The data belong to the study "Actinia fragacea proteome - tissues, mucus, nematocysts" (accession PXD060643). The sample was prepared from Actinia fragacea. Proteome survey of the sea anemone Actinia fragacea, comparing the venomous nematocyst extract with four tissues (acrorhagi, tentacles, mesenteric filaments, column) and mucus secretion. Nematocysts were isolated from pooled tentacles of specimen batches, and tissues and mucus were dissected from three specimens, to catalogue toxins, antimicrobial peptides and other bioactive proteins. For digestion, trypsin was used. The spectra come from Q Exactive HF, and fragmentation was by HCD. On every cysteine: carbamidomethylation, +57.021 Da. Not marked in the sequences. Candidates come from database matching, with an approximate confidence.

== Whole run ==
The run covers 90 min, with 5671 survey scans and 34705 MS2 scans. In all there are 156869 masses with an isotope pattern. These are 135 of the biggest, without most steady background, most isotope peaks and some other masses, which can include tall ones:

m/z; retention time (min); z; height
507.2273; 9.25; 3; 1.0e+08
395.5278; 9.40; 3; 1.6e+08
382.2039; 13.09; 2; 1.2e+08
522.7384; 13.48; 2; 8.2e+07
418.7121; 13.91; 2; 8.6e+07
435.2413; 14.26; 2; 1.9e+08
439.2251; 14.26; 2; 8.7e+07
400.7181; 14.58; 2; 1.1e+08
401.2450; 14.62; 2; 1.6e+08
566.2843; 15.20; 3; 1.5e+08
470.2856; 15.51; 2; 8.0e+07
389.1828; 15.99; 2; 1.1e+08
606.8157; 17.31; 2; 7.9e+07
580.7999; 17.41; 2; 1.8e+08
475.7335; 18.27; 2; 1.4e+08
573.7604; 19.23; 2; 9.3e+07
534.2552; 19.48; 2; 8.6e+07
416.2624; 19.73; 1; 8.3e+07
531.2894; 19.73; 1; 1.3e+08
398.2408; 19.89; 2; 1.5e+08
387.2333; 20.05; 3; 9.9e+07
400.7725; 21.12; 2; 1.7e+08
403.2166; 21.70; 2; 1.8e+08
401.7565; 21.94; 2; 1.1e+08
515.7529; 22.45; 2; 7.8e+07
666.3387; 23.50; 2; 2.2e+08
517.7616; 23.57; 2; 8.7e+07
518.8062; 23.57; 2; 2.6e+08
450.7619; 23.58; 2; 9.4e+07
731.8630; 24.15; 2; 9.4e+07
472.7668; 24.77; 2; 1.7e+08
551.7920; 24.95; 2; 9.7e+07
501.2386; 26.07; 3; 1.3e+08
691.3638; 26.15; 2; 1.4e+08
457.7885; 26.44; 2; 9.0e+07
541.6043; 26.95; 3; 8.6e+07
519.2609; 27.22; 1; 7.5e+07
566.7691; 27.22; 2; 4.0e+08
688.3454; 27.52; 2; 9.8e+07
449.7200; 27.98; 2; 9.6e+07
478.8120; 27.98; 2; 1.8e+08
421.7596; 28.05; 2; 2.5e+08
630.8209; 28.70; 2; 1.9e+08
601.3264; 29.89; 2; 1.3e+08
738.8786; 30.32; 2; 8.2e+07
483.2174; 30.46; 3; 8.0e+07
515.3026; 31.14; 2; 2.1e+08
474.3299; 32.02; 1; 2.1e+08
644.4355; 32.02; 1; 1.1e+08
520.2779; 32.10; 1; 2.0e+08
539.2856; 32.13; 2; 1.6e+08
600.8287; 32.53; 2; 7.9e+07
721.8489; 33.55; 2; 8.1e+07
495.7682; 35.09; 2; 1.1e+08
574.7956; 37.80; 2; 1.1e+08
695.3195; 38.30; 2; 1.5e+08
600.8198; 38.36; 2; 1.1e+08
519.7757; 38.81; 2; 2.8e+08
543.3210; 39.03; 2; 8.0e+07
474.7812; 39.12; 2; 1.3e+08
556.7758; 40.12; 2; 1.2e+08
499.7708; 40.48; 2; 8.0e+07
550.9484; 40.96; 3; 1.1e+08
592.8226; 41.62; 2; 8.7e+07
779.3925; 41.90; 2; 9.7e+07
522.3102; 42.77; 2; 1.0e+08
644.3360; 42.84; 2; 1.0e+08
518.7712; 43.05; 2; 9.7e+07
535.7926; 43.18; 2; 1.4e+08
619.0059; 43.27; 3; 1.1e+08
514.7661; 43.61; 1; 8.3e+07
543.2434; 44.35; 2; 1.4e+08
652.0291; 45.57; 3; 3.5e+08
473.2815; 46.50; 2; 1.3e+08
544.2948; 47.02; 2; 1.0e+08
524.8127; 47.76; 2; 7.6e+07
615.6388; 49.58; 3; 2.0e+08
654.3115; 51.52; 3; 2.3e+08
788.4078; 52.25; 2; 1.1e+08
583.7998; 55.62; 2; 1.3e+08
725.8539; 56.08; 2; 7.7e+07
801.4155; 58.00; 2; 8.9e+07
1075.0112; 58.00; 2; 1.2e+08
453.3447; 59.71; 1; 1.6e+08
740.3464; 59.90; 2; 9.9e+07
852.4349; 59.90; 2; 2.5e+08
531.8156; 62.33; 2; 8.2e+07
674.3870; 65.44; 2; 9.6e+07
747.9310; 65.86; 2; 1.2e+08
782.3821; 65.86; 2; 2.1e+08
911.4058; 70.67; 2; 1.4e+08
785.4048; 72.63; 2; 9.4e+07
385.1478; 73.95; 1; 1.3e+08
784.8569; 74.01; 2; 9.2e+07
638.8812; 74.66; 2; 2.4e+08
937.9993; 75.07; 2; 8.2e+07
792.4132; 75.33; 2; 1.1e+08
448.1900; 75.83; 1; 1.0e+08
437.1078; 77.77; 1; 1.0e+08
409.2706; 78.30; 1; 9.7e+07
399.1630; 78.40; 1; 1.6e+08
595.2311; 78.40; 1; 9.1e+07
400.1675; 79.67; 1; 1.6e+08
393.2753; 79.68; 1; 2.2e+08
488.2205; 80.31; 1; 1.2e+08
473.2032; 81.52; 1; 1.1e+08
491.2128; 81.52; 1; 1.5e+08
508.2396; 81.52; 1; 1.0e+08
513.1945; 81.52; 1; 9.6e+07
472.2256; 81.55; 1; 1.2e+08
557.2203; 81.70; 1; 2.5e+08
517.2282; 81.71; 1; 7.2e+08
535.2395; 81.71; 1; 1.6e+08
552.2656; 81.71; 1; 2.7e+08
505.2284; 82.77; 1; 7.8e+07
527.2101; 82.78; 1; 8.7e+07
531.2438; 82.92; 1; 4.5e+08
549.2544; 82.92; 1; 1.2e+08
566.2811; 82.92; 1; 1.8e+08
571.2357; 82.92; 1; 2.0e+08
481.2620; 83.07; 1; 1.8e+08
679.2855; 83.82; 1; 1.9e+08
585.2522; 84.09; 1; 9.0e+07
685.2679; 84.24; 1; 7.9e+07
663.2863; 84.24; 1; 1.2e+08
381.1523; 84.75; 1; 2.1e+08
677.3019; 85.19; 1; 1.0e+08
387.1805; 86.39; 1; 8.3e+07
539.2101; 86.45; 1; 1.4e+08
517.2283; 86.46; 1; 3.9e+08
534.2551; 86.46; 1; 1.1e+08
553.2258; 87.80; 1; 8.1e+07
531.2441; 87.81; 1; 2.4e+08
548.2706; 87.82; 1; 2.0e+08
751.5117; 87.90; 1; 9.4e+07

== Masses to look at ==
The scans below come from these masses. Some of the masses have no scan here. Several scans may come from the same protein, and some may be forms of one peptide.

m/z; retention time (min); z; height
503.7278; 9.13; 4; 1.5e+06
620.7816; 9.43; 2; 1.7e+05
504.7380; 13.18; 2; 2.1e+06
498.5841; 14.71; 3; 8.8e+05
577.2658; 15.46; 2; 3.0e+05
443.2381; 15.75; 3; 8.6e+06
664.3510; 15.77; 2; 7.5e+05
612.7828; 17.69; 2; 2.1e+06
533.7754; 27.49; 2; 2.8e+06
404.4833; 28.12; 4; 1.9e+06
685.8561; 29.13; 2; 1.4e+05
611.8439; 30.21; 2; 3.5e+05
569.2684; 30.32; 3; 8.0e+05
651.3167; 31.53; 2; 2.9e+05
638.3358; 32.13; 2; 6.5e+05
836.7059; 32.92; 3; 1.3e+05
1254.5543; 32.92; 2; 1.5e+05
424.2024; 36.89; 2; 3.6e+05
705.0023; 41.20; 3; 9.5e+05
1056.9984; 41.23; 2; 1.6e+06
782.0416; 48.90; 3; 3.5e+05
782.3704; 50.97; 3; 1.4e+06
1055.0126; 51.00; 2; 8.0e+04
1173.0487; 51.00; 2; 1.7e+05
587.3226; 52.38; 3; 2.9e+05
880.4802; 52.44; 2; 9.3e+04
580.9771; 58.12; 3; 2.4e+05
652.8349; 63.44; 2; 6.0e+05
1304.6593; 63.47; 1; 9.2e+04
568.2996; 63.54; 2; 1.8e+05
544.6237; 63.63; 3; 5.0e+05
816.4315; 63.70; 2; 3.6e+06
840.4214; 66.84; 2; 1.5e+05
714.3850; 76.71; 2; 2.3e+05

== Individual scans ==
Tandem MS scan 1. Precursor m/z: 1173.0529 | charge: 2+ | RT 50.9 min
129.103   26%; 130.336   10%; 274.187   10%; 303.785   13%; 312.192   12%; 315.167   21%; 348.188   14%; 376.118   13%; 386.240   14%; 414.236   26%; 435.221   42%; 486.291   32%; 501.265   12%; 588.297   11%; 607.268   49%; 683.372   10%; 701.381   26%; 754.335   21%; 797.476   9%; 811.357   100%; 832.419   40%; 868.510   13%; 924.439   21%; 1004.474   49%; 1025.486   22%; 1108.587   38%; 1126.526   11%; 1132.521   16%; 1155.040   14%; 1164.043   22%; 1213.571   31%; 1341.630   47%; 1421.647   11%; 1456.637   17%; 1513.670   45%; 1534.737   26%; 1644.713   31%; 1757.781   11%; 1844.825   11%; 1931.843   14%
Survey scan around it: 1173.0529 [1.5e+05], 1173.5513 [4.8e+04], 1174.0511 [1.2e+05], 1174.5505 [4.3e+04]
Candidate: KADVSSLMGN[Deamidated]GASTTIGFGDSSNK
Probability: 0.99
Other contenders: none
Ions assigned:
y1-H2O 129.10
b3 315.17
y3 348.19
a4 386.24
b4 414.24
y4 435.22
b5 501.27
b6 588.30
y6 607.27
b7-H2O 683.37
b7 701.38
y7 754.34
y8 811.36
b8 832.42
y9 924.44
b10 1004.47
y10 1025.49
y11 1126.53
b12 1132.52
precursor-H2O++ 1164.04
y12 1213.57
y14 1341.63
b15 1421.65
y15 1456.64
y16 1513.67
b16 1534.74
y17 1644.71
y18 1757.78
y19 1844.83
y20 1931.84

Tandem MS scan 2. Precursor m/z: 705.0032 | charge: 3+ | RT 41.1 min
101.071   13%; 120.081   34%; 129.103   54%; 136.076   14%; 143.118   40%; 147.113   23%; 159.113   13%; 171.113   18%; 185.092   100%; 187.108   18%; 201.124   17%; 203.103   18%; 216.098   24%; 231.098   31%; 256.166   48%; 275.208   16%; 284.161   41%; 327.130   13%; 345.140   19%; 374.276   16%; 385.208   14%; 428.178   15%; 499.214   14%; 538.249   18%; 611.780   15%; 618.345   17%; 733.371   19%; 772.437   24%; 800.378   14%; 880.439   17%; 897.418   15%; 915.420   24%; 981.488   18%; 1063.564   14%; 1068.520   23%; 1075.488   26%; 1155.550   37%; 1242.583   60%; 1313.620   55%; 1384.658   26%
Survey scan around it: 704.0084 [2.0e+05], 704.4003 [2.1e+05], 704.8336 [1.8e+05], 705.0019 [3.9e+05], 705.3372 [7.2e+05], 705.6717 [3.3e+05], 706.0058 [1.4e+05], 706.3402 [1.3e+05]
Candidate: [Acetyl]-AAVTENTAASSSTFDEDVKK
Probability: 0.99
Other contenders: none
Ions assigned:
Imm-F 120.08
y1-H2O 129.10
internal-AV-CO 143.12
y1 147.11
internal-AV 171.11
b2 185.09
internal-VT 201.12
internal-TE-CO 203.10
internal-NT 216.10
internal-TE 231.10
a3 256.17
y2 275.21
b3 284.16
internal-TEN-H2O 327.13
internal-TEN 345.14
y3 374.28
b4 385.21
y5 618.35
y6 733.37
b8 800.38
y7 880.44
y17++ 915.42
y8 981.49
y9 1068.52
y10 1155.55
y11 1242.58
y12 1313.62
y13 1384.66

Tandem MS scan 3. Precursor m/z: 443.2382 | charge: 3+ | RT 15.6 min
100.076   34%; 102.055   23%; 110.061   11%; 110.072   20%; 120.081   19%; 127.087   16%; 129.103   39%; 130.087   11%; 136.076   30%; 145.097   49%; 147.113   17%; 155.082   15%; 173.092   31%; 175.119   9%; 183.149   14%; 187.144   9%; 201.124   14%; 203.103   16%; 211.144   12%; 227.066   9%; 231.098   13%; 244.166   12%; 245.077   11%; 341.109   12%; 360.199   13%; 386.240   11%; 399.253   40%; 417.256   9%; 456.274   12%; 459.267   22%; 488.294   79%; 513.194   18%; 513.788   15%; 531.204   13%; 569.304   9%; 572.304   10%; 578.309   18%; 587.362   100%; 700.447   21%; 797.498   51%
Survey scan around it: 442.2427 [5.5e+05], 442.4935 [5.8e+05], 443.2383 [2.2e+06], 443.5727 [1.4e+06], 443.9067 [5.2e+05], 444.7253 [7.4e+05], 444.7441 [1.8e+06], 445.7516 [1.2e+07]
Candidate: ATEDNPLVANRK
Probability: 0.99
Other contenders: none
Ions assigned:
Imm-E 102.06
y1-H2O 129.10
y1-NH3 130.09
a2 145.10
y1 147.11
b2-H2O 155.08
b2 173.09
internal-PL-CO 183.15
internal-TE-CO 203.10
internal-PL 211.14
internal-ED-H2O 227.07
internal-TE 231.10
internal-ED 245.08
y7++ 399.25
y3 417.26
y8++ 456.27
y4 488.29
b5-H2O 513.19
y9++ 513.79
b5 531.20
y10-H2O++ 569.30
y10++ 578.31
y5 587.36
y6 700.45
y7 797.50

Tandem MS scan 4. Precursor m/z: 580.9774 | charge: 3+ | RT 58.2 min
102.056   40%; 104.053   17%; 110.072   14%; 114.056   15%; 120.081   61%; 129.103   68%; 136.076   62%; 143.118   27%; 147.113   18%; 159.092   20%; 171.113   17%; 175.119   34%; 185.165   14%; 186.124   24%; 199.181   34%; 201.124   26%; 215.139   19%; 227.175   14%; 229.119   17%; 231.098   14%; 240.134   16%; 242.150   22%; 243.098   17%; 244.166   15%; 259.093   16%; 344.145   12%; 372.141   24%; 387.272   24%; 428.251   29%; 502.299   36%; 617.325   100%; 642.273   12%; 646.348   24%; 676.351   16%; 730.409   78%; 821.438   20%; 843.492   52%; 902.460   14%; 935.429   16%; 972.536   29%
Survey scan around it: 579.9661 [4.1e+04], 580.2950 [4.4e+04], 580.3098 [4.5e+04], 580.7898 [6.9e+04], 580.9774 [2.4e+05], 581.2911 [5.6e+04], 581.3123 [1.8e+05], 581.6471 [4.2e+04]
Candidate: QKPENATELLDDLVR
Probability: 0.99
Other contenders: none
Ions assigned:
Imm-E 102.06
y1 175.12
b2-NH3 240.13
internal-LDD 344.15
y3 387.27
y4 502.30
y5 617.33
internal-PENATE 642.27
y6 730.41
y7 843.49
y8 972.54

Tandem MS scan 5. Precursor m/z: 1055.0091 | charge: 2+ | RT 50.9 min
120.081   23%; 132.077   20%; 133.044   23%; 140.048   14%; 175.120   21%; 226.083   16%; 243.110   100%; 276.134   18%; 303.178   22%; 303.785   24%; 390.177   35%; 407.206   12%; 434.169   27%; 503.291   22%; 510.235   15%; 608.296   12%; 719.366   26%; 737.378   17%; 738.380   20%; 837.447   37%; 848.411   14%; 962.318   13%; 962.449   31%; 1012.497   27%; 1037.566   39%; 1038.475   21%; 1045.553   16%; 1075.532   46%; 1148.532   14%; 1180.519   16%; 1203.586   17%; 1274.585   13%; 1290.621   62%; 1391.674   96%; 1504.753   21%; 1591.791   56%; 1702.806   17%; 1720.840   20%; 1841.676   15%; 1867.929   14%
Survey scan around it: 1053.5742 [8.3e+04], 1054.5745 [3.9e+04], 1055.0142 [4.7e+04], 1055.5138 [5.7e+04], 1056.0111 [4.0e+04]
Candidate: NQFQSLTSQLNESETVQR
Probability: 0.90
Other contenders: none
Ions assigned:
Imm-F 120.08
y1 175.12
b2-NH3 226.08
b2 243.11
internal-QF 276.13
y2 303.18
b3 390.18
y4 503.29
y6 719.37
y7 848.41
y8 962.45
y9 1075.53
y10 1203.59
y11 1290.62
y12 1391.67
y13 1504.75
y14 1591.79
y15-NH3 1702.81

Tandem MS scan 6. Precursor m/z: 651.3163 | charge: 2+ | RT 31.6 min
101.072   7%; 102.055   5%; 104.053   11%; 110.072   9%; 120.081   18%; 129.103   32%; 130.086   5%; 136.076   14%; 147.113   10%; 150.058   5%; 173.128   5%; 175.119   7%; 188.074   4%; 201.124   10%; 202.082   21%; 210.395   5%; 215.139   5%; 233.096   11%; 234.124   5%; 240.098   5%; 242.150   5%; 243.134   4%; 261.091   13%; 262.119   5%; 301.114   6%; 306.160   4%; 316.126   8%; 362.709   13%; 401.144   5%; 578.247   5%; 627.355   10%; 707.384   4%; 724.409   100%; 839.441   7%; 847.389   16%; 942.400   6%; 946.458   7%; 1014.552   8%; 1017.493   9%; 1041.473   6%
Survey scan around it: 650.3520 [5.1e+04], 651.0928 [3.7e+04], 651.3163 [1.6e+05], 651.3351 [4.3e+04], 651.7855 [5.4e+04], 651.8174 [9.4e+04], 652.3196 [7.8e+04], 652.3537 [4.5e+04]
Candidate: SNNFDPPGGLQR
Probability: 0.99
Other contenders: none
Ions assigned:
Imm-Q 101.07
Imm-F 120.08
y1 175.12
b2 202.08
internal-NF-CO 234.12
internal-LQ 242.15
internal-NF 262.12
b3 316.13
y7++ 362.71
y6 627.36
y7-NH3 707.38
y7 724.41
y8 839.44

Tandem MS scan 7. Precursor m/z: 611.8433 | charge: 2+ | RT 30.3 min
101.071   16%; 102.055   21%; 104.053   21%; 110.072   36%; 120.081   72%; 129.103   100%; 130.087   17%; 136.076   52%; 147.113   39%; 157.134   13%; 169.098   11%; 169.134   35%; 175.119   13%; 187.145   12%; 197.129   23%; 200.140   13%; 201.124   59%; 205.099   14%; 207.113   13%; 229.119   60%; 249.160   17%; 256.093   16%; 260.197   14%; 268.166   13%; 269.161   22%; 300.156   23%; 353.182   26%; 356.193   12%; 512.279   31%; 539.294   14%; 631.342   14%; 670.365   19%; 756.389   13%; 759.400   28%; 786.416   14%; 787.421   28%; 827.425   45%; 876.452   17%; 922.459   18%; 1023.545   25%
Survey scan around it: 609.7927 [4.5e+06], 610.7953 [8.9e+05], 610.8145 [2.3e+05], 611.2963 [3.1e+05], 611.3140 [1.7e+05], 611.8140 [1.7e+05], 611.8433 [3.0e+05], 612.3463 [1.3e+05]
Candidate: KAPVAATDISHL
Probability: 0.85
Other contenders: none
Ions assigned:
Imm-H 110.07
b2 200.14
y2 269.16
y3 356.19
y10++ 512.28
y7 756.39
y8 827.43
y10 1023.55

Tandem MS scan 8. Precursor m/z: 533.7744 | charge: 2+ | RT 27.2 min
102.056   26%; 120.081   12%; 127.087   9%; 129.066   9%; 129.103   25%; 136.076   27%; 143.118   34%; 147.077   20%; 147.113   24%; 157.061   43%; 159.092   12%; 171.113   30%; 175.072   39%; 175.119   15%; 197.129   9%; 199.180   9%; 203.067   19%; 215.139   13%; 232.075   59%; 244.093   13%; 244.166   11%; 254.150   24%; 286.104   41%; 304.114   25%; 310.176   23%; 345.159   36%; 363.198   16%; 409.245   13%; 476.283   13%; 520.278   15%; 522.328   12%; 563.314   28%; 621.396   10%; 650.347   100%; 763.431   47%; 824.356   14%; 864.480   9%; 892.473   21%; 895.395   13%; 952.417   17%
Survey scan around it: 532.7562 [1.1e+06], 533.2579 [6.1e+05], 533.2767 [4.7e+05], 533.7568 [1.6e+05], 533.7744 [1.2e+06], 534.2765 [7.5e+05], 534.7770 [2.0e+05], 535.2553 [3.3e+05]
Candidate: SSELSSLTSR
Probability: 0.99
Other contenders: none
Ions assigned:
Imm-E 102.06
a2 147.08
b2-H2O 157.06
b2 175.07
y1 175.12
internal-LT-H2O 197.13
internal-LT 215.14
b3-H2O 286.10
b3 304.11
y3 363.20
y4 476.28
y5 563.31
y6 650.35
y7 763.43
y8 892.47

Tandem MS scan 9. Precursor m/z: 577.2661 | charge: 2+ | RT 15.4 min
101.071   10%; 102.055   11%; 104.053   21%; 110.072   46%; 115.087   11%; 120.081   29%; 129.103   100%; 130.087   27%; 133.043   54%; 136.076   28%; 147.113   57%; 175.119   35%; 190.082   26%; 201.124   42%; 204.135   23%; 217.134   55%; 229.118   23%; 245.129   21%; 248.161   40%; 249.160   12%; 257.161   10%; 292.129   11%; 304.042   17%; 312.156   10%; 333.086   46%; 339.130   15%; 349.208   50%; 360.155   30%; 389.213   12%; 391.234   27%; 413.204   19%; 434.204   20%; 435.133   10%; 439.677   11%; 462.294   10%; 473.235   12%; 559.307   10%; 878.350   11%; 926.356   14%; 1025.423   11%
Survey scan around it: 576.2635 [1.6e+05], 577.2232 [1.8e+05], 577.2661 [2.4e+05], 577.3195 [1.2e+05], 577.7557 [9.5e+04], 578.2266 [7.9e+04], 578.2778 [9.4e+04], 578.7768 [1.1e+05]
Candidate: KVDDASEMMK
Probability: 0.85
Other contenders: none
Ions assigned:
Imm-E 102.06
Imm-M 104.05
y1-H2O 129.10
y1-NH3 130.09
y1 147.11
y8 926.36
y9 1025.42

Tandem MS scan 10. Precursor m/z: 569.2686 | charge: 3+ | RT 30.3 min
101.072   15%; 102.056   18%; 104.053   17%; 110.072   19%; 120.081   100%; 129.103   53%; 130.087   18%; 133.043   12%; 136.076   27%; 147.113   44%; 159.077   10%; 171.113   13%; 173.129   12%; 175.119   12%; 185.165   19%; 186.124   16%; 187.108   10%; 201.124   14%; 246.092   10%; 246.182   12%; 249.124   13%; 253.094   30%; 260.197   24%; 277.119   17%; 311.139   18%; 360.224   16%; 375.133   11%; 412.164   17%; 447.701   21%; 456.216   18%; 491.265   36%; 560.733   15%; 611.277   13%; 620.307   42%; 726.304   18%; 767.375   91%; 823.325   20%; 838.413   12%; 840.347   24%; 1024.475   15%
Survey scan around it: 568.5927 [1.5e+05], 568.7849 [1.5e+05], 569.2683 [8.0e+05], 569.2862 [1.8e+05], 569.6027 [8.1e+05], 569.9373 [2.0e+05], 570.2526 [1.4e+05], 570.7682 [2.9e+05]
Candidate: DHKTEDNVFEMNVK
Probability: 0.99
Other contenders: none
Ions assigned:
Imm-E 102.06
Imm-M 104.05
Imm-H 110.07
Imm-F 120.08
y1-H2O 129.10
y1-NH3 130.09
y1 147.11
internal-MN 246.09
y2 246.18
internal-FE-CO 249.12
b2 253.09
internal-FE 277.12
y3 360.22
internal-EMN 375.13
b7-NH3++ 412.16
y4 491.27
b5 611.28
y5 620.31
b6 726.30
y6 767.38
b7-NH3 823.33
b7 840.35

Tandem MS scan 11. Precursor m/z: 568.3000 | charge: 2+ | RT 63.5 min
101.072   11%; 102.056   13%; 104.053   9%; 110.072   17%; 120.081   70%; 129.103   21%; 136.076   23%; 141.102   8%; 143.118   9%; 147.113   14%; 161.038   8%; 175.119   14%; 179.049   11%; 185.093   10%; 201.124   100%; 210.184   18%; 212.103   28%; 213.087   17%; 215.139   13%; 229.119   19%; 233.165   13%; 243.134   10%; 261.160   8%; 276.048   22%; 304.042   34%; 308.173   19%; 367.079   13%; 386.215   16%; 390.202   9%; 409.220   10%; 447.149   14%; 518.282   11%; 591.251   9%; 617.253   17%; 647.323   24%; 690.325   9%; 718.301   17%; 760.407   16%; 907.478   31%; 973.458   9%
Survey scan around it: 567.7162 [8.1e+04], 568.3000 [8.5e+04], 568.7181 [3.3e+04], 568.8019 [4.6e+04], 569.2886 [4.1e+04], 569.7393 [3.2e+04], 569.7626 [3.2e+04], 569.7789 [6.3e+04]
Candidate: DIFLELEEK
Probability: 0.99
Other contenders: none
Ions assigned:
Imm-E 102.06
Imm-F 120.08
y1-H2O 129.10
y1 147.11
a2 201.12
b2 229.12
internal-FLE 390.20
y4 518.28
y5 647.32
y6 760.41
y7 907.48

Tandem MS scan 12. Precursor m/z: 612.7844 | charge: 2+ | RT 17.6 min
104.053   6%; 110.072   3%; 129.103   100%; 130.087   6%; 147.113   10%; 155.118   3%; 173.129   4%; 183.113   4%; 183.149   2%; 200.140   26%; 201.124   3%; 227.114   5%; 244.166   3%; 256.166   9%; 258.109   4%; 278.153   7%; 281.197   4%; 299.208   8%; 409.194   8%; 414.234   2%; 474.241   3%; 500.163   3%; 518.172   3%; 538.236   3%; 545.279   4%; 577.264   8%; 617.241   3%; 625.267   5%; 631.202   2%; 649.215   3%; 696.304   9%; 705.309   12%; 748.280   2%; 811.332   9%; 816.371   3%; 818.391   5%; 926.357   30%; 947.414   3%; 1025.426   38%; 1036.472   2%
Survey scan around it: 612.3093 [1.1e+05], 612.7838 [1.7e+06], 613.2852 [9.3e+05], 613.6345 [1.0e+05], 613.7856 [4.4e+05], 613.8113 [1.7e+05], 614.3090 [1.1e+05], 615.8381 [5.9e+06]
Relative to scan 9, the neutral mass is about 71.04 Da heavier. Recurring here: scan 9's y1, y8 and y9.
Candidate: AKVDDASEMMK
Probability: 0.99
Other contenders: none
Ions assigned:
Imm-M 104.05
y1-H2O 129.10
y1-NH3 130.09
y1 147.11
b2-NH3 183.11
b2 200.14
y2 278.15
b3-H2O 281.20
b3 299.21
y3 409.19
b4 414.23
y4 538.24
y10++ 577.26
y5 625.27
y6 696.30
y7 811.33
b8 816.37
y8 926.36
b9 947.41
y9 1025.43

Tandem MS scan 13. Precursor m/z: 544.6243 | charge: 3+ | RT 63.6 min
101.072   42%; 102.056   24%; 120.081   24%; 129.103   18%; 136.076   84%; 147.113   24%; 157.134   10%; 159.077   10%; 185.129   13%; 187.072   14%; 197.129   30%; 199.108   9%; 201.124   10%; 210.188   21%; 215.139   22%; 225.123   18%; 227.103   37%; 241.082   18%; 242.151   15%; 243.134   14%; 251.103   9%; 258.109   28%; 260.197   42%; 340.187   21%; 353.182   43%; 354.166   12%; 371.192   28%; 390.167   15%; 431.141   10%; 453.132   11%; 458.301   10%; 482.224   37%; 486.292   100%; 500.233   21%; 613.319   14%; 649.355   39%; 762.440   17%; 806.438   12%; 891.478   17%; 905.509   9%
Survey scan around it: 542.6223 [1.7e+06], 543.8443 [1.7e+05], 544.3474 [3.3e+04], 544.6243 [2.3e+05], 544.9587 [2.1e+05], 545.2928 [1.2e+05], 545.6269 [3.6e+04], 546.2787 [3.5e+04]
Candidate: ELQELQELYPEIK
Probability: 0.99
Other contenders: none
Ions assigned:
Imm-Q 101.07
a1 102.06
y1-H2O 129.10
Imm-Y 136.08
y1 147.11
internal-PE-CO 199.11
a2 215.14
b2-H2O 225.12
internal-PE 227.10
internal-LQ 242.15
b2 243.13
internal-QE 258.11
y2 260.20
internal-PEI 340.19
b3-H2O 353.18
b3-NH3 354.17
b3 371.19
internal-YPE 390.17
b4-H2O 482.22
y4 486.29
b4 500.23
b5 613.32
y5 649.36
y6 762.44
y7 891.48

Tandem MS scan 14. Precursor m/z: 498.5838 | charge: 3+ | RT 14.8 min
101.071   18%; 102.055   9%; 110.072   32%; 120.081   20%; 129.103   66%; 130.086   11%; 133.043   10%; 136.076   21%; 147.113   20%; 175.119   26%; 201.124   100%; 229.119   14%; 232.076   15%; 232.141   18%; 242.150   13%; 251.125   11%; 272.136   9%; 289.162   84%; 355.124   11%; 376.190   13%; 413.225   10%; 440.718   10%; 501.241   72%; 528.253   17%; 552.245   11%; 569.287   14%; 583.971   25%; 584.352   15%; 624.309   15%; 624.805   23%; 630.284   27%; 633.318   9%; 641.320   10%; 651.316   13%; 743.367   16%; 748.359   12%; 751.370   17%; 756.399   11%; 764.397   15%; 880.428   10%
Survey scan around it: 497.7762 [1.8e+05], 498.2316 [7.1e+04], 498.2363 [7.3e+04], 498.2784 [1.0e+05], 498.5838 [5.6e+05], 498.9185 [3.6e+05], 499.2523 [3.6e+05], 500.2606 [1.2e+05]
Candidate: DLQKEHLEPDNR
Probability: 0.99
Other contenders: none
Ions assigned:
Imm-Q 101.07
Imm-E 102.06
Imm-H 110.07
y1 175.12
a2 201.12
b2 229.12
internal-LQ 242.15
y4++ 251.13
y2-NH3 272.14
y2 289.16
b6++ 376.19
y7++ 440.72
y4 501.24
y9++ 569.29
y10-H2O++ 624.31
y10-NH3++ 624.81
y5 630.28
y10++ 633.32
b11-H2O++ 651.32
y6 743.37
b6 751.37
y7 880.43

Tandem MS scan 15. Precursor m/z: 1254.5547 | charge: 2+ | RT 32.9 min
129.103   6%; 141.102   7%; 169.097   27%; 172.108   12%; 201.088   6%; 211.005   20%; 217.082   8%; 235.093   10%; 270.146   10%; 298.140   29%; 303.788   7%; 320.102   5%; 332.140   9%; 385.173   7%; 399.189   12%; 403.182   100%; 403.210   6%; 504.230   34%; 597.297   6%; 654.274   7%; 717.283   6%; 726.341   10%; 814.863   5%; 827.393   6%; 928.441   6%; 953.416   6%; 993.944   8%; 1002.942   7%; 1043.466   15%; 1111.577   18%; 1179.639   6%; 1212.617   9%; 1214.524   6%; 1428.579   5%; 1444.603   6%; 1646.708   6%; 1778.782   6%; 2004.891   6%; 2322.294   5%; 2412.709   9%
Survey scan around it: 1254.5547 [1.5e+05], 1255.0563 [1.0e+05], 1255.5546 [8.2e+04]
Candidate: ANDKPAETTN[Deamidated]GNTETTMQVTPAES
Probability: 0.98
Other contenders: none
Ions assigned:
internal-PA-CO 141.10
internal-PA 169.10
internal-AE 201.09
y2-H2O 217.08
y2 235.09
internal-TPA 270.15
internal-PAE 298.14
y4-H2O 385.17
internal-PAET 399.19
y4 403.18
y5 504.23
b6 597.30
b7 726.34
b16-H2O++ 814.86
b8 827.39
b9 928.44
b18++ 953.42
b19-H2O++ 993.94
b19++ 1002.94
b10 1043.47
b12 1214.52
b14 1444.60
b16 1646.71
b19 2004.89

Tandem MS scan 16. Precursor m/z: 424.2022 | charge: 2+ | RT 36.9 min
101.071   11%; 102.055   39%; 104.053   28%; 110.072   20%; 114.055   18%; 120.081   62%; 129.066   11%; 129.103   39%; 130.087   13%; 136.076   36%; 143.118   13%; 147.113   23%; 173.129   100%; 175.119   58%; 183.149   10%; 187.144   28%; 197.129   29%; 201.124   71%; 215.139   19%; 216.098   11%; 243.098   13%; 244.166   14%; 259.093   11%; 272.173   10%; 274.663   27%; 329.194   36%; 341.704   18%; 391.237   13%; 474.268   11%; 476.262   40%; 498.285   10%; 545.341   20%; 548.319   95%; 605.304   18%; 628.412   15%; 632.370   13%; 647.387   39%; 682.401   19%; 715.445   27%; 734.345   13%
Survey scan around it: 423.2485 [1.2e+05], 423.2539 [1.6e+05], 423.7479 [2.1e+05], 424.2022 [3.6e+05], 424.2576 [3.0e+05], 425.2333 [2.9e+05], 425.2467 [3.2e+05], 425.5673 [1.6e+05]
Candidate: [Acetyl]-AEEFGPR
Probability: 0.99
Other contenders: none
Ions assigned:
Imm-E 102.06
b1 114.06
Imm-F 120.08
y1 175.12
b2 243.10
y2 272.17
y3 329.19
y4 476.26
y5 605.30
y6 734.35

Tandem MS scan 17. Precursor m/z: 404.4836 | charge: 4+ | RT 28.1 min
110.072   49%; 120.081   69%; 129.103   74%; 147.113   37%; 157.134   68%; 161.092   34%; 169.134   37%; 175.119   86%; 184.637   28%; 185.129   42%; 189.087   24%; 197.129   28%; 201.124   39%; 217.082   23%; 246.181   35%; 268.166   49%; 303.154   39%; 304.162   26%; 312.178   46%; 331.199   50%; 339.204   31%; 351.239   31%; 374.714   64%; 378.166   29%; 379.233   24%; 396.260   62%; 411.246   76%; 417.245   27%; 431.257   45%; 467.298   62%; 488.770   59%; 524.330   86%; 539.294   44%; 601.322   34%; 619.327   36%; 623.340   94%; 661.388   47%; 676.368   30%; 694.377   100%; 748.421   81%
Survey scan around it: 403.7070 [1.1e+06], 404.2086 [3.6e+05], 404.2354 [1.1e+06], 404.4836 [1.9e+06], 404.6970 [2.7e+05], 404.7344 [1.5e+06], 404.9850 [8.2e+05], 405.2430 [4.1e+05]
Candidate: KAPVAATDISHLVHR
Probability: 0.99
Other contenders: none
Ions assigned:
Imm-H 110.07
internal-PV-CO 169.13
y1 175.12
internal-TD-CO 189.09
internal-PV 197.13
internal-IS 201.12
internal-TD 217.08
internal-APV 268.17
y2 312.18
y5++ 331.20
internal-APVA 339.20
y6++ 374.71
b4-NH3 379.23
b4 396.26
y3 411.25
y7++ 431.26
b5 467.30
y8++ 488.77
y4 524.33
y9++ 539.29
y11-H2O++ 601.32
y5 661.39
y6 748.42

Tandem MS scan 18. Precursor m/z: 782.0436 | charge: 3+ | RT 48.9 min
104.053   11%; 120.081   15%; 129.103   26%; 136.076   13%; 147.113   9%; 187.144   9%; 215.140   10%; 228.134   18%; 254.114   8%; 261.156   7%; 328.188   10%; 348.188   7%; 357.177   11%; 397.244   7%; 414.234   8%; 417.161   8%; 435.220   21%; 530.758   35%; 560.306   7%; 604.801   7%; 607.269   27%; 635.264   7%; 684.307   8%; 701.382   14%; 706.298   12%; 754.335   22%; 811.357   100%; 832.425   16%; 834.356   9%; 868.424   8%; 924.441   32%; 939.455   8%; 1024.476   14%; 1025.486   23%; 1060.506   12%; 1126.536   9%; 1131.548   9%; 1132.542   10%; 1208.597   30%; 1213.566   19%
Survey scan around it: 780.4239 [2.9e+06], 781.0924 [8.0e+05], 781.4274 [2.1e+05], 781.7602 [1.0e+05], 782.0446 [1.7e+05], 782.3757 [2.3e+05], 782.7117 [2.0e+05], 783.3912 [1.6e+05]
Relative to scan 1, this peptide measures about 0.98 Da lighter. Recurring here: that scan's y4, y6, y7, y8, y9, y10, y11 and y12. Shifted by that mass: that scan's b12 to 1131.55.
Candidate: KADVSSLMGNGASTTIGFGDSSNK
Probability: 0.99
Other contenders: none
Ions assigned:
Imm-M 104.05
Imm-F 120.08
y1-H2O 129.10
y1 147.11
internal-TI-CO 187.14
internal-TI 215.14
y2 261.16
y3 348.19
b4 414.23
y4 435.22
b11++ 530.76
y6 607.27
b7 701.38
y7 754.34
y8 811.36
b8 832.43
y9 924.44
y10 1025.49
b11 1060.51
y11 1126.54
b12 1131.55
b12 isotope 1132.54
y12 1213.57

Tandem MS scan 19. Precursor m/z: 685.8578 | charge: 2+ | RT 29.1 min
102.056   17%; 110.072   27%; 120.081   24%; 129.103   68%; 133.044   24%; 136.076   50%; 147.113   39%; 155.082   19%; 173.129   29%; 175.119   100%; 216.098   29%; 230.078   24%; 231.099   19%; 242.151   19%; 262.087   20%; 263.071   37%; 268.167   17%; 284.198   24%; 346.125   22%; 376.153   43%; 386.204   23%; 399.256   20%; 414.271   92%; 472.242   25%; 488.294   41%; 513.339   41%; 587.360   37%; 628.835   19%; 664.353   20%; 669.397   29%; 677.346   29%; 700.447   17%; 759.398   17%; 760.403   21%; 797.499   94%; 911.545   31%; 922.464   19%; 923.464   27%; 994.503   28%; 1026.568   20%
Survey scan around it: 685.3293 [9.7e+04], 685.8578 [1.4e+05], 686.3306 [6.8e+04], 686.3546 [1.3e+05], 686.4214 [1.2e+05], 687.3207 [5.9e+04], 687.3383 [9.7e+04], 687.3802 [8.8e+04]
Against scan 3, the neutral mass is about 43.01 Da heavier. Shared peaks include that scan's y1, y4, y5, y6, y7 and y7++. Moved by the same mass: that scan's b2 to 216.10.
Candidate: [Carbamyl]-ATEDNPLVANRK
Probability: 0.90
Other contenders: none
Ions assigned:
Imm-E 102.06
y1-H2O 129.10
y1 147.11
b2 216.10
internal-LVA 284.20
internal-TED 346.13
y7++ 399.26
y4 488.29
y5 587.36
y11++ 628.84
precursor-NH3++ 677.35
y6 700.45
y7 797.50
y8 911.55
y9 1026.57

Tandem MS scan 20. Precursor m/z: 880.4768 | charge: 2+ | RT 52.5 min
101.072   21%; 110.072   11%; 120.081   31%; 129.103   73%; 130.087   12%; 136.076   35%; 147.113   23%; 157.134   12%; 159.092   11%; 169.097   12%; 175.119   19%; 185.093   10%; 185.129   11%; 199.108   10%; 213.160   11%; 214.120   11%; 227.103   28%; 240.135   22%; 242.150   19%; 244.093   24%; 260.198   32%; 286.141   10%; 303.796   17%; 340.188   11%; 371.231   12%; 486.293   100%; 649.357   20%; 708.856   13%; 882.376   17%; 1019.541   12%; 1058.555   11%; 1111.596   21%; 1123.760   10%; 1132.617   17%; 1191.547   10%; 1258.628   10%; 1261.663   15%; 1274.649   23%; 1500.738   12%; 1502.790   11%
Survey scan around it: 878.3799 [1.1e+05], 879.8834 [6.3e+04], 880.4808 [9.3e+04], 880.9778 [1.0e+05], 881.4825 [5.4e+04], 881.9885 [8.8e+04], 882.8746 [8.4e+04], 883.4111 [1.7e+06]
Against scan 13, the neutral mass is about 128.09 Da heavier. Recurring here: scan 13's y1, y2, y4 and y5. Shifted by that mass: scan 13's b2 to 371.23 (b3 here).
Candidate: KELQELQELYPEIK
Probability: 0.99
Other contenders: none
Ions assigned:
Imm-Q 101.07
y1-H2O 129.10
y1-NH3 130.09
Imm-Y 136.08
y1 147.11
internal-PE-CO 199.11
internal-PE 227.10
b2-H2O 240.14
internal-LQ 242.15
y2 260.20
internal-PEI 340.19
b3 371.23
y4 486.29
y5 649.36
y8 1019.54
b9 1111.60
y9 1132.62
y10 1261.66
b10 1274.65
b12 1500.74
y12 1502.79

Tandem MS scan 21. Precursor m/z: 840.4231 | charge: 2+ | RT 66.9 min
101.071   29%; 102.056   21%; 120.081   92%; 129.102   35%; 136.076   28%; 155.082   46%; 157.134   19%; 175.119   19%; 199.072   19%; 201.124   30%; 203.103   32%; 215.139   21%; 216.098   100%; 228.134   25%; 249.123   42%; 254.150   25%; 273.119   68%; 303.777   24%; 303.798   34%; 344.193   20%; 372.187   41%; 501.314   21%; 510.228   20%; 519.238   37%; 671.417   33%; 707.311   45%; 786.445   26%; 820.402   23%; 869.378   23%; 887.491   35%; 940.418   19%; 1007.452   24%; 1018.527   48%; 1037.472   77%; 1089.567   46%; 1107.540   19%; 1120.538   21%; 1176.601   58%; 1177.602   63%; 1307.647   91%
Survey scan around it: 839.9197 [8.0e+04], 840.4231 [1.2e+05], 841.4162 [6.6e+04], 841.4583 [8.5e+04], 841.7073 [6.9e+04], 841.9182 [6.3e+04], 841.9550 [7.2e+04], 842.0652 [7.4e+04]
Candidate: NTGVMSAMTDAVAGVVR via the M+1 peak
Probability: 0.99
Other contenders: none
Ions assigned:
y1 175.12
b2-NH3 199.07
b2 216.10
internal-VAG 228.13
b3 273.12
a4 344.19
b4 372.19
y5 501.31
y7 671.42
y8 786.45
y9 887.49
y10 1018.53
y11 1089.57
y12 1176.60
y12 isotope 1177.60
y13 1307.65

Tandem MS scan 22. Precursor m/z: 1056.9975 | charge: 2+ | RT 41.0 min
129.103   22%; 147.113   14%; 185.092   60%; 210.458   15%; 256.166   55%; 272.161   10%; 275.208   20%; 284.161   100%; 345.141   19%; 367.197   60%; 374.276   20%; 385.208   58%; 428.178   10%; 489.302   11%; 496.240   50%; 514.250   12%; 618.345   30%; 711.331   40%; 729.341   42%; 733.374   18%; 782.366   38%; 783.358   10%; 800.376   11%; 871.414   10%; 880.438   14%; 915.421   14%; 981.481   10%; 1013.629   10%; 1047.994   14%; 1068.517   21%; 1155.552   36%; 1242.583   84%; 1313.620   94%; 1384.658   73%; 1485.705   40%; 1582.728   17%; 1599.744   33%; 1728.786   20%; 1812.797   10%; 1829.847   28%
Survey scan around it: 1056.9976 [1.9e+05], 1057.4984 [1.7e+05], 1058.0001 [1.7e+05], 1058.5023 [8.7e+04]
The same neutral mass as scan 2, at another charge and at about the same time. Shared peaks include scan 2's y7, y8, y9, y10, y11, y12, y13 and y17++.
Candidate: [Acetyl]-AAVTENTAASSSTFDEDVKK
Probability: 0.90
Other contenders: none
Ions assigned:
y1-H2O 129.10
y1 147.11
b2 185.09
a3 256.17
internal-AVT 272.16
y2 275.21
b3 284.16
internal-TEN 345.14
b4-H2O 367.20
y3 374.28
b4 385.21
y4 489.30
b5-H2O 496.24
b5 514.25
y5 618.35
b7-H2O 711.33
b7 729.34
y6 733.37
b8-H2O 782.37
b8-NH3 783.36
b8 800.38
b9 871.41
y7 880.44
y17++ 915.42
y8 981.48
precursor-H2O++ 1047.99
y9 1068.52
y10 1155.55
y11 1242.58
y12 1313.62
y13 1384.66
y14 1485.71
y15-NH3 1582.73
y15 1599.74
y16 1728.79
y17-NH3 1812.80
y17 1829.85

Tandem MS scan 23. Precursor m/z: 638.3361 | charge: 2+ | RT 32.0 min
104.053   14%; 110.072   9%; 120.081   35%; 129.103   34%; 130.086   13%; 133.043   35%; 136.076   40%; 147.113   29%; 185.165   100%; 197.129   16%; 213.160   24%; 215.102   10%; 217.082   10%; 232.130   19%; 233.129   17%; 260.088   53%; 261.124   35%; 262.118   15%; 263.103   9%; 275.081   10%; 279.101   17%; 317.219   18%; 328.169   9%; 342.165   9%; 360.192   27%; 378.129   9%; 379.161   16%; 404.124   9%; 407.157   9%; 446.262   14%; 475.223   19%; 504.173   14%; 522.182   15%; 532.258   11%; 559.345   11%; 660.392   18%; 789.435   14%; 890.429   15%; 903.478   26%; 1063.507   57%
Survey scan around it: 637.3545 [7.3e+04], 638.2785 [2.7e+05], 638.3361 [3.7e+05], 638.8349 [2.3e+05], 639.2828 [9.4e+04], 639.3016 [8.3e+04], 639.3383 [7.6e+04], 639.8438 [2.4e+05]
Candidate: LVCNETLEAVK
Probability: 0.99
Other contenders: none
Ions assigned:
y1-H2O 129.10
y1-NH3 130.09
Imm-C(cam) 133.04
y1 147.11
a2 185.17
b2 213.16
y3 317.22
internal-CNE 404.12
y4 446.26
y9++ 532.26
y5 559.35
y6 660.39
y7 789.44
y8 903.48
y9 1063.51

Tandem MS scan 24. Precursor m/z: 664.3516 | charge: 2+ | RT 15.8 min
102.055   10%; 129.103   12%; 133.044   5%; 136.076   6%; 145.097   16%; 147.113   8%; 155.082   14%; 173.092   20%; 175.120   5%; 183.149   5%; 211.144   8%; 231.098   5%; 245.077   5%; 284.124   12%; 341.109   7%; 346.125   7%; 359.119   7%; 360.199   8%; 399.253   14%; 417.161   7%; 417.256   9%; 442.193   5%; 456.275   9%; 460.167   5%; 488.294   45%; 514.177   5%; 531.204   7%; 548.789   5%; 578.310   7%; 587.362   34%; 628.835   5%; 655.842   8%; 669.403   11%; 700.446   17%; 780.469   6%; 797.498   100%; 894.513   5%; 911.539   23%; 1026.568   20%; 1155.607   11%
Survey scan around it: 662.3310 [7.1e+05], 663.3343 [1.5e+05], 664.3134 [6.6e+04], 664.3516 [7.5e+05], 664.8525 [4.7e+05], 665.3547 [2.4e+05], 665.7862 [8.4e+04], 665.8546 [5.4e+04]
The same neutral mass as scan 3, in a different charge state and at about the same time. Shared peaks include scan 3's y3, y4, y5, y6, y7, y7++, y8++ and y10++.
Candidate: ATEDNPLVANRK
Probability: 0.99
Other contenders: none
Ions assigned:
Imm-E 102.06
y1-H2O 129.10
a2 145.10
y1 147.11
b2-H2O 155.08
b2 173.09
internal-PL-CO 183.15
internal-PL 211.14
internal-TE 231.10
internal-ED 245.08
b3-H2O 284.12
internal-EDN-H2O 341.11
internal-TED 346.13
internal-EDN 359.12
y7++ 399.25
b4 417.16
y3 417.26
y8++ 456.28
internal-TEDN 460.17
y4 488.29
b5-NH3 514.18
b5 531.20
y10++ 578.31
y5 587.36
y11++ 628.84
precursor-NH3++ 655.84
y6 700.45
y7-NH3 780.47
y7 797.50
y8-NH3 894.51
y8 911.54
y9 1026.57
y10 1155.61

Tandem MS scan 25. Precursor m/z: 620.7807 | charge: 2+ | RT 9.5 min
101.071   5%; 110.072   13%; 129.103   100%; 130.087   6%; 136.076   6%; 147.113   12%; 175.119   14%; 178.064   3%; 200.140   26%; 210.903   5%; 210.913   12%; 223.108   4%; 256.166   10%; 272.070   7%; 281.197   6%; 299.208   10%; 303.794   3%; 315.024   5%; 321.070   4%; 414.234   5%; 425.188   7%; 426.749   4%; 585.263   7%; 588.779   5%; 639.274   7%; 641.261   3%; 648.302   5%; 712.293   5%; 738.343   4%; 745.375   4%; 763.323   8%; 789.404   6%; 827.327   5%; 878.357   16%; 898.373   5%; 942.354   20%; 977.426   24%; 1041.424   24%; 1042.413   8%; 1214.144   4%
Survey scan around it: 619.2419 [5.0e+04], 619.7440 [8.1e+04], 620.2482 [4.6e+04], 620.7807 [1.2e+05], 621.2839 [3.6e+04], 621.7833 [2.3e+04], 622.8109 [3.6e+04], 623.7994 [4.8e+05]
Relative to scan 12, the neutral mass is about 15.99 Da heavier. Recurring here: that scan's b2, b3, b4 and y1. Shifted by that mass: that scan's y3 to 425.19, y5 to 641.26, y6 to 712.29, y7 to 827.33, y8 to 942.35.
Candidate: AKVDDASEMM[Oxidation]K
Probability: 0.50
Other contenders: AKVDDASEM[Oxidation]MK (confidence 0.45)
Localization is not certain.
Ions assigned, assuming the first:
y1-H2O 129.10
y1-NH3 130.09
y1 147.11
b2 200.14
b3-H2O 281.20
b3 299.21
b4 414.23
y3 425.19
y10++ 585.26
precursor-CH4SO++ 588.78
y5 641.26
y6-CH4SO 648.30
y6 712.29
y7-CH4SO 763.32
y7 827.33
y8-CH4SO 878.36
y8 942.35
y9-CH4SO 977.43
y9 1041.42

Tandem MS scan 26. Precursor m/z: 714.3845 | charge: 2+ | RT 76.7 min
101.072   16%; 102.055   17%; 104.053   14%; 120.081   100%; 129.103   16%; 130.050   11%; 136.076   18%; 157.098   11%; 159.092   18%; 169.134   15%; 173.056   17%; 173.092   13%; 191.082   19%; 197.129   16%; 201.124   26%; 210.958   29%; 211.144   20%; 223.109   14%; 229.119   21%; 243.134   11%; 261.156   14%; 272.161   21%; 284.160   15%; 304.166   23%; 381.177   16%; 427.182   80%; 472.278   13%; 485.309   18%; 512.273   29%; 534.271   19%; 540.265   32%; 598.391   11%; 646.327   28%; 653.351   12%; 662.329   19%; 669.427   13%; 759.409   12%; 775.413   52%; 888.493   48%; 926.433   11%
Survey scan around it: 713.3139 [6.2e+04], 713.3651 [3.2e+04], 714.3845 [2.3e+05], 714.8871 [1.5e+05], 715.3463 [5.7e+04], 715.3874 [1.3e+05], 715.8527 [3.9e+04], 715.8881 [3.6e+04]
Candidate: [Gln->pyro-Glu]-QSLDIILQCLNK
Probability: 0.99
Other contenders: none
Ions assigned:
Imm-Q 101.07
y1-H2O 129.10
y2 261.16
a3 284.16
b4 427.18
a5 512.27
y4 534.27
b5 540.27
b6 653.35
y5 662.33
y6 775.41
y7 888.49

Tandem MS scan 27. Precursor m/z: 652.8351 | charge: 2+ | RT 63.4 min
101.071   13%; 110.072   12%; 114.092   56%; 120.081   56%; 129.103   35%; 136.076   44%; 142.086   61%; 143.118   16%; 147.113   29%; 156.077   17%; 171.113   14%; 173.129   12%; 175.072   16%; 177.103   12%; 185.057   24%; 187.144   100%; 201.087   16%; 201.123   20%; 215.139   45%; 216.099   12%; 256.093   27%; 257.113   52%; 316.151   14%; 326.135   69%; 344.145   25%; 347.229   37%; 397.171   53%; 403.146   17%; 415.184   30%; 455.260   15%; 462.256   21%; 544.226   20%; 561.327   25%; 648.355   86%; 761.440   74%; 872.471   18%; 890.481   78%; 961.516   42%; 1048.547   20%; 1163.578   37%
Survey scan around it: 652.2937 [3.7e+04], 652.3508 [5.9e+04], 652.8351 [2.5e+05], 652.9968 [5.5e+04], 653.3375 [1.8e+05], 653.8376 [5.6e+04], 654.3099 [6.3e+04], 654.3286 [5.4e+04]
Candidate: [Acetyl]-VDSAELSVDSLK
Probability: 0.99
Other contenders: none
Ions assigned:
a1 114.09
y1-H2O 129.10
b1 142.09
y1 147.11
internal-LS-CO 173.13
internal-AE 201.09
internal-LS 201.12
b2 257.11
a3 316.15
b3-H2O 326.14
b3 344.15
y3 347.23
b4-H2O 397.17
internal-DSAE 403.15
b4 415.18
y4 462.26
b5 544.23
y5 561.33
y6 648.36
y7 761.44
y8-H2O 872.47
y8 890.48
y9 961.52
y10 1048.55
y11 1163.58

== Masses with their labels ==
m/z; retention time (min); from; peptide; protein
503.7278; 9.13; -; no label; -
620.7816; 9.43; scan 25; AKVDDASEMM[Oxidation]K (site uncertain); Histone-binding protein N1/N2-like isoform X1 (A0A6P8HW04)
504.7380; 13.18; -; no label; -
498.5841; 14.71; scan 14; DLQKEHLEPDNR; Histone-binding protein N1/N2-like isoform X1 (A0A6P8HW04)
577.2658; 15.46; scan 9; KVDDASEMMK; Histone-binding protein N1/N2-like isoform X1 (A0A6P8HW04)
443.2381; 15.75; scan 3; ATEDNPLVANRK; Histone-binding protein N1/N2-like isoform X1 (A0A6P8HW04)
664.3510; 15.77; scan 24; ATEDNPLVANRK; Histone-binding protein N1/N2-like isoform X1 (A0A6P8HW04)
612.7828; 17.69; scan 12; AKVDDASEMMK; Histone-binding protein N1/N2-like isoform X1 (A0A6P8HW04)
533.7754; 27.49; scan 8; SSELSSLTSR; Upstream activation factor subunit spp27-like (A0A6P8IQ06)
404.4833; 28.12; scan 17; KAPVAATDISHLVHR; Histone-binding protein N1/N2-like isoform X1 (A0A6P8HW04)
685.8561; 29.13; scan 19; [Carbamyl]-ATEDNPLVANRK; Histone-binding protein N1/N2-like isoform X1 (A0A6P8HW04)
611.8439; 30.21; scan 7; KAPVAATDISHL; Histone-binding protein N1/N2-like isoform X1 (A0A6P8HW04)
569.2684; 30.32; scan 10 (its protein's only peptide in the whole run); DHKTEDNVFEMNVK; Uncharacterized protein LOC116303895 (A0A6P8IQZ9) (rests on one peptide)
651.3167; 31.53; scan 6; SNNFDPPGGLQR; Uncharacterized protein LOC116291996 (A0A6P8HGW9)
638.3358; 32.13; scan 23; LVCNETLEAVK; Histone-binding protein N1/N2-like isoform X1 (A0A6P8HW04)
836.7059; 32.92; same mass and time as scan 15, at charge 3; ANDKPAETTN[Deamidated]GNTETTMQVTPAES; Histone-binding protein N1/N2-like isoform X1 (A0A6P8HW04)
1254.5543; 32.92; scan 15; ANDKPAETTN[Deamidated]GNTETTMQVTPAES; Histone-binding protein N1/N2-like isoform X1 (A0A6P8HW04)
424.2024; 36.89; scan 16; [Acetyl]-AEEFGPR; Eukaryotic translation initiation factor 4H (A0A6P8J947)
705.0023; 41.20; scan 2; [Acetyl]-AAVTENTAASSSTFDEDVKK; Histone-binding protein N1/N2-like isoform X1 (A0A6P8HW04)
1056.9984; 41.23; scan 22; [Acetyl]-AAVTENTAASSSTFDEDVKK; Histone-binding protein N1/N2-like isoform X1 (A0A6P8HW04)
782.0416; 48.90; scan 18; KADVSSLMGNGASTTIGFGDSSNK; Histone-binding protein N1/N2-like isoform X1 (A0A6P8HW04)
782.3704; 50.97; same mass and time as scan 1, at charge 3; KADVSSLMGN[Deamidated]GASTTIGFGDSSNK; Histone-binding protein N1/N2-like isoform X1 (A0A6P8HW04)
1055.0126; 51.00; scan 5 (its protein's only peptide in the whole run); NQFQSLTSQLNESETVQR; Rab GTPase-binding effector protein 1-like (A0A6P8HGA1) (rests on one peptide)
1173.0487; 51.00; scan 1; KADVSSLMGN[Deamidated]GASTTIGFGDSSNK; Histone-binding protein N1/N2-like isoform X1 (A0A6P8HW04)
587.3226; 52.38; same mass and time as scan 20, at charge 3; KELQELQELYPEIK; Histone-binding protein N1/N2-like isoform X1 (A0A6P8HW04)
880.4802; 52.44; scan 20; KELQELQELYPEIK; Histone-binding protein N1/N2-like isoform X1 (A0A6P8HW04)
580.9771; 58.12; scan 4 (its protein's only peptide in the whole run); QKPENATELLDDLVR; Radial spoke head protein 4 homolog A-like (A0A6P8IN16) (rests on one peptide)
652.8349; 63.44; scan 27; [Acetyl]-VDSAELSVDSLK; Upstream activation factor subunit spp27-like (A0A6P8IQ06)
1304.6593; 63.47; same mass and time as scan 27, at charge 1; [Acetyl]-VDSAELSVDSLK; Upstream activation factor subunit spp27-like (A0A6P8IQ06)
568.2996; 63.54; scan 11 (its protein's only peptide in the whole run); DIFLELEEK; Splicing factor U2AF 26 kDa subunit-like isoform X2 (A0A6P8IC39) (rests on one peptide)
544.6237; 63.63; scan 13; ELQELQELYPEIK; Histone-binding protein N1/N2-like isoform X1 (A0A6P8HW04)
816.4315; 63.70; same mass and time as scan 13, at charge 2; ELQELQELYPEIK; Histone-binding protein N1/N2-like isoform X1 (A0A6P8HW04)
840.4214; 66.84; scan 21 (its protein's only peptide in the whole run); NTGVMSAMTDAVAGVVR via the M+1 peak; Rab GTPase-binding effector protein 1-like (A0A6P8HGA1) (rests on one peptide)
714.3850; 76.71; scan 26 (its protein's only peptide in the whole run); [Gln->pyro-Glu]-QSLDIILQCLNK; Complex I-49kD (A0A6P8IPW9) (rests on one peptide)

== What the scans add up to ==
- Scans 1, 2, 3, 7, 9, 12, 13, 14, 15, 17, 18, 19, 20, 22, 23, 24 and 25: 12 peptides of Histone-binding protein N1/N2-like isoform X1 (LOC116293519, A0A6P8HW04, Actinia tenebrosa). These scans cover residues 2-21, 30-40, 344-355, 412-447, 452-475, 486-500 and 527-550 of its 550 residues.
- Scans 5 and 21: 2 peptides of Rab GTPase-binding effector protein 1-like (LOC116288885, A0A6P8HGA1, Actinia tenebrosa). These scans cover residues 158-174 and 776-793 of its 894 residues.
- Scans 8 and 27: 2 peptides of Upstream activation factor subunit spp27-like (LOC116303548, A0A6P8IQ06, Actinia tenebrosa). These scans cover residues 2-13 and 22-31 of its 256 residues.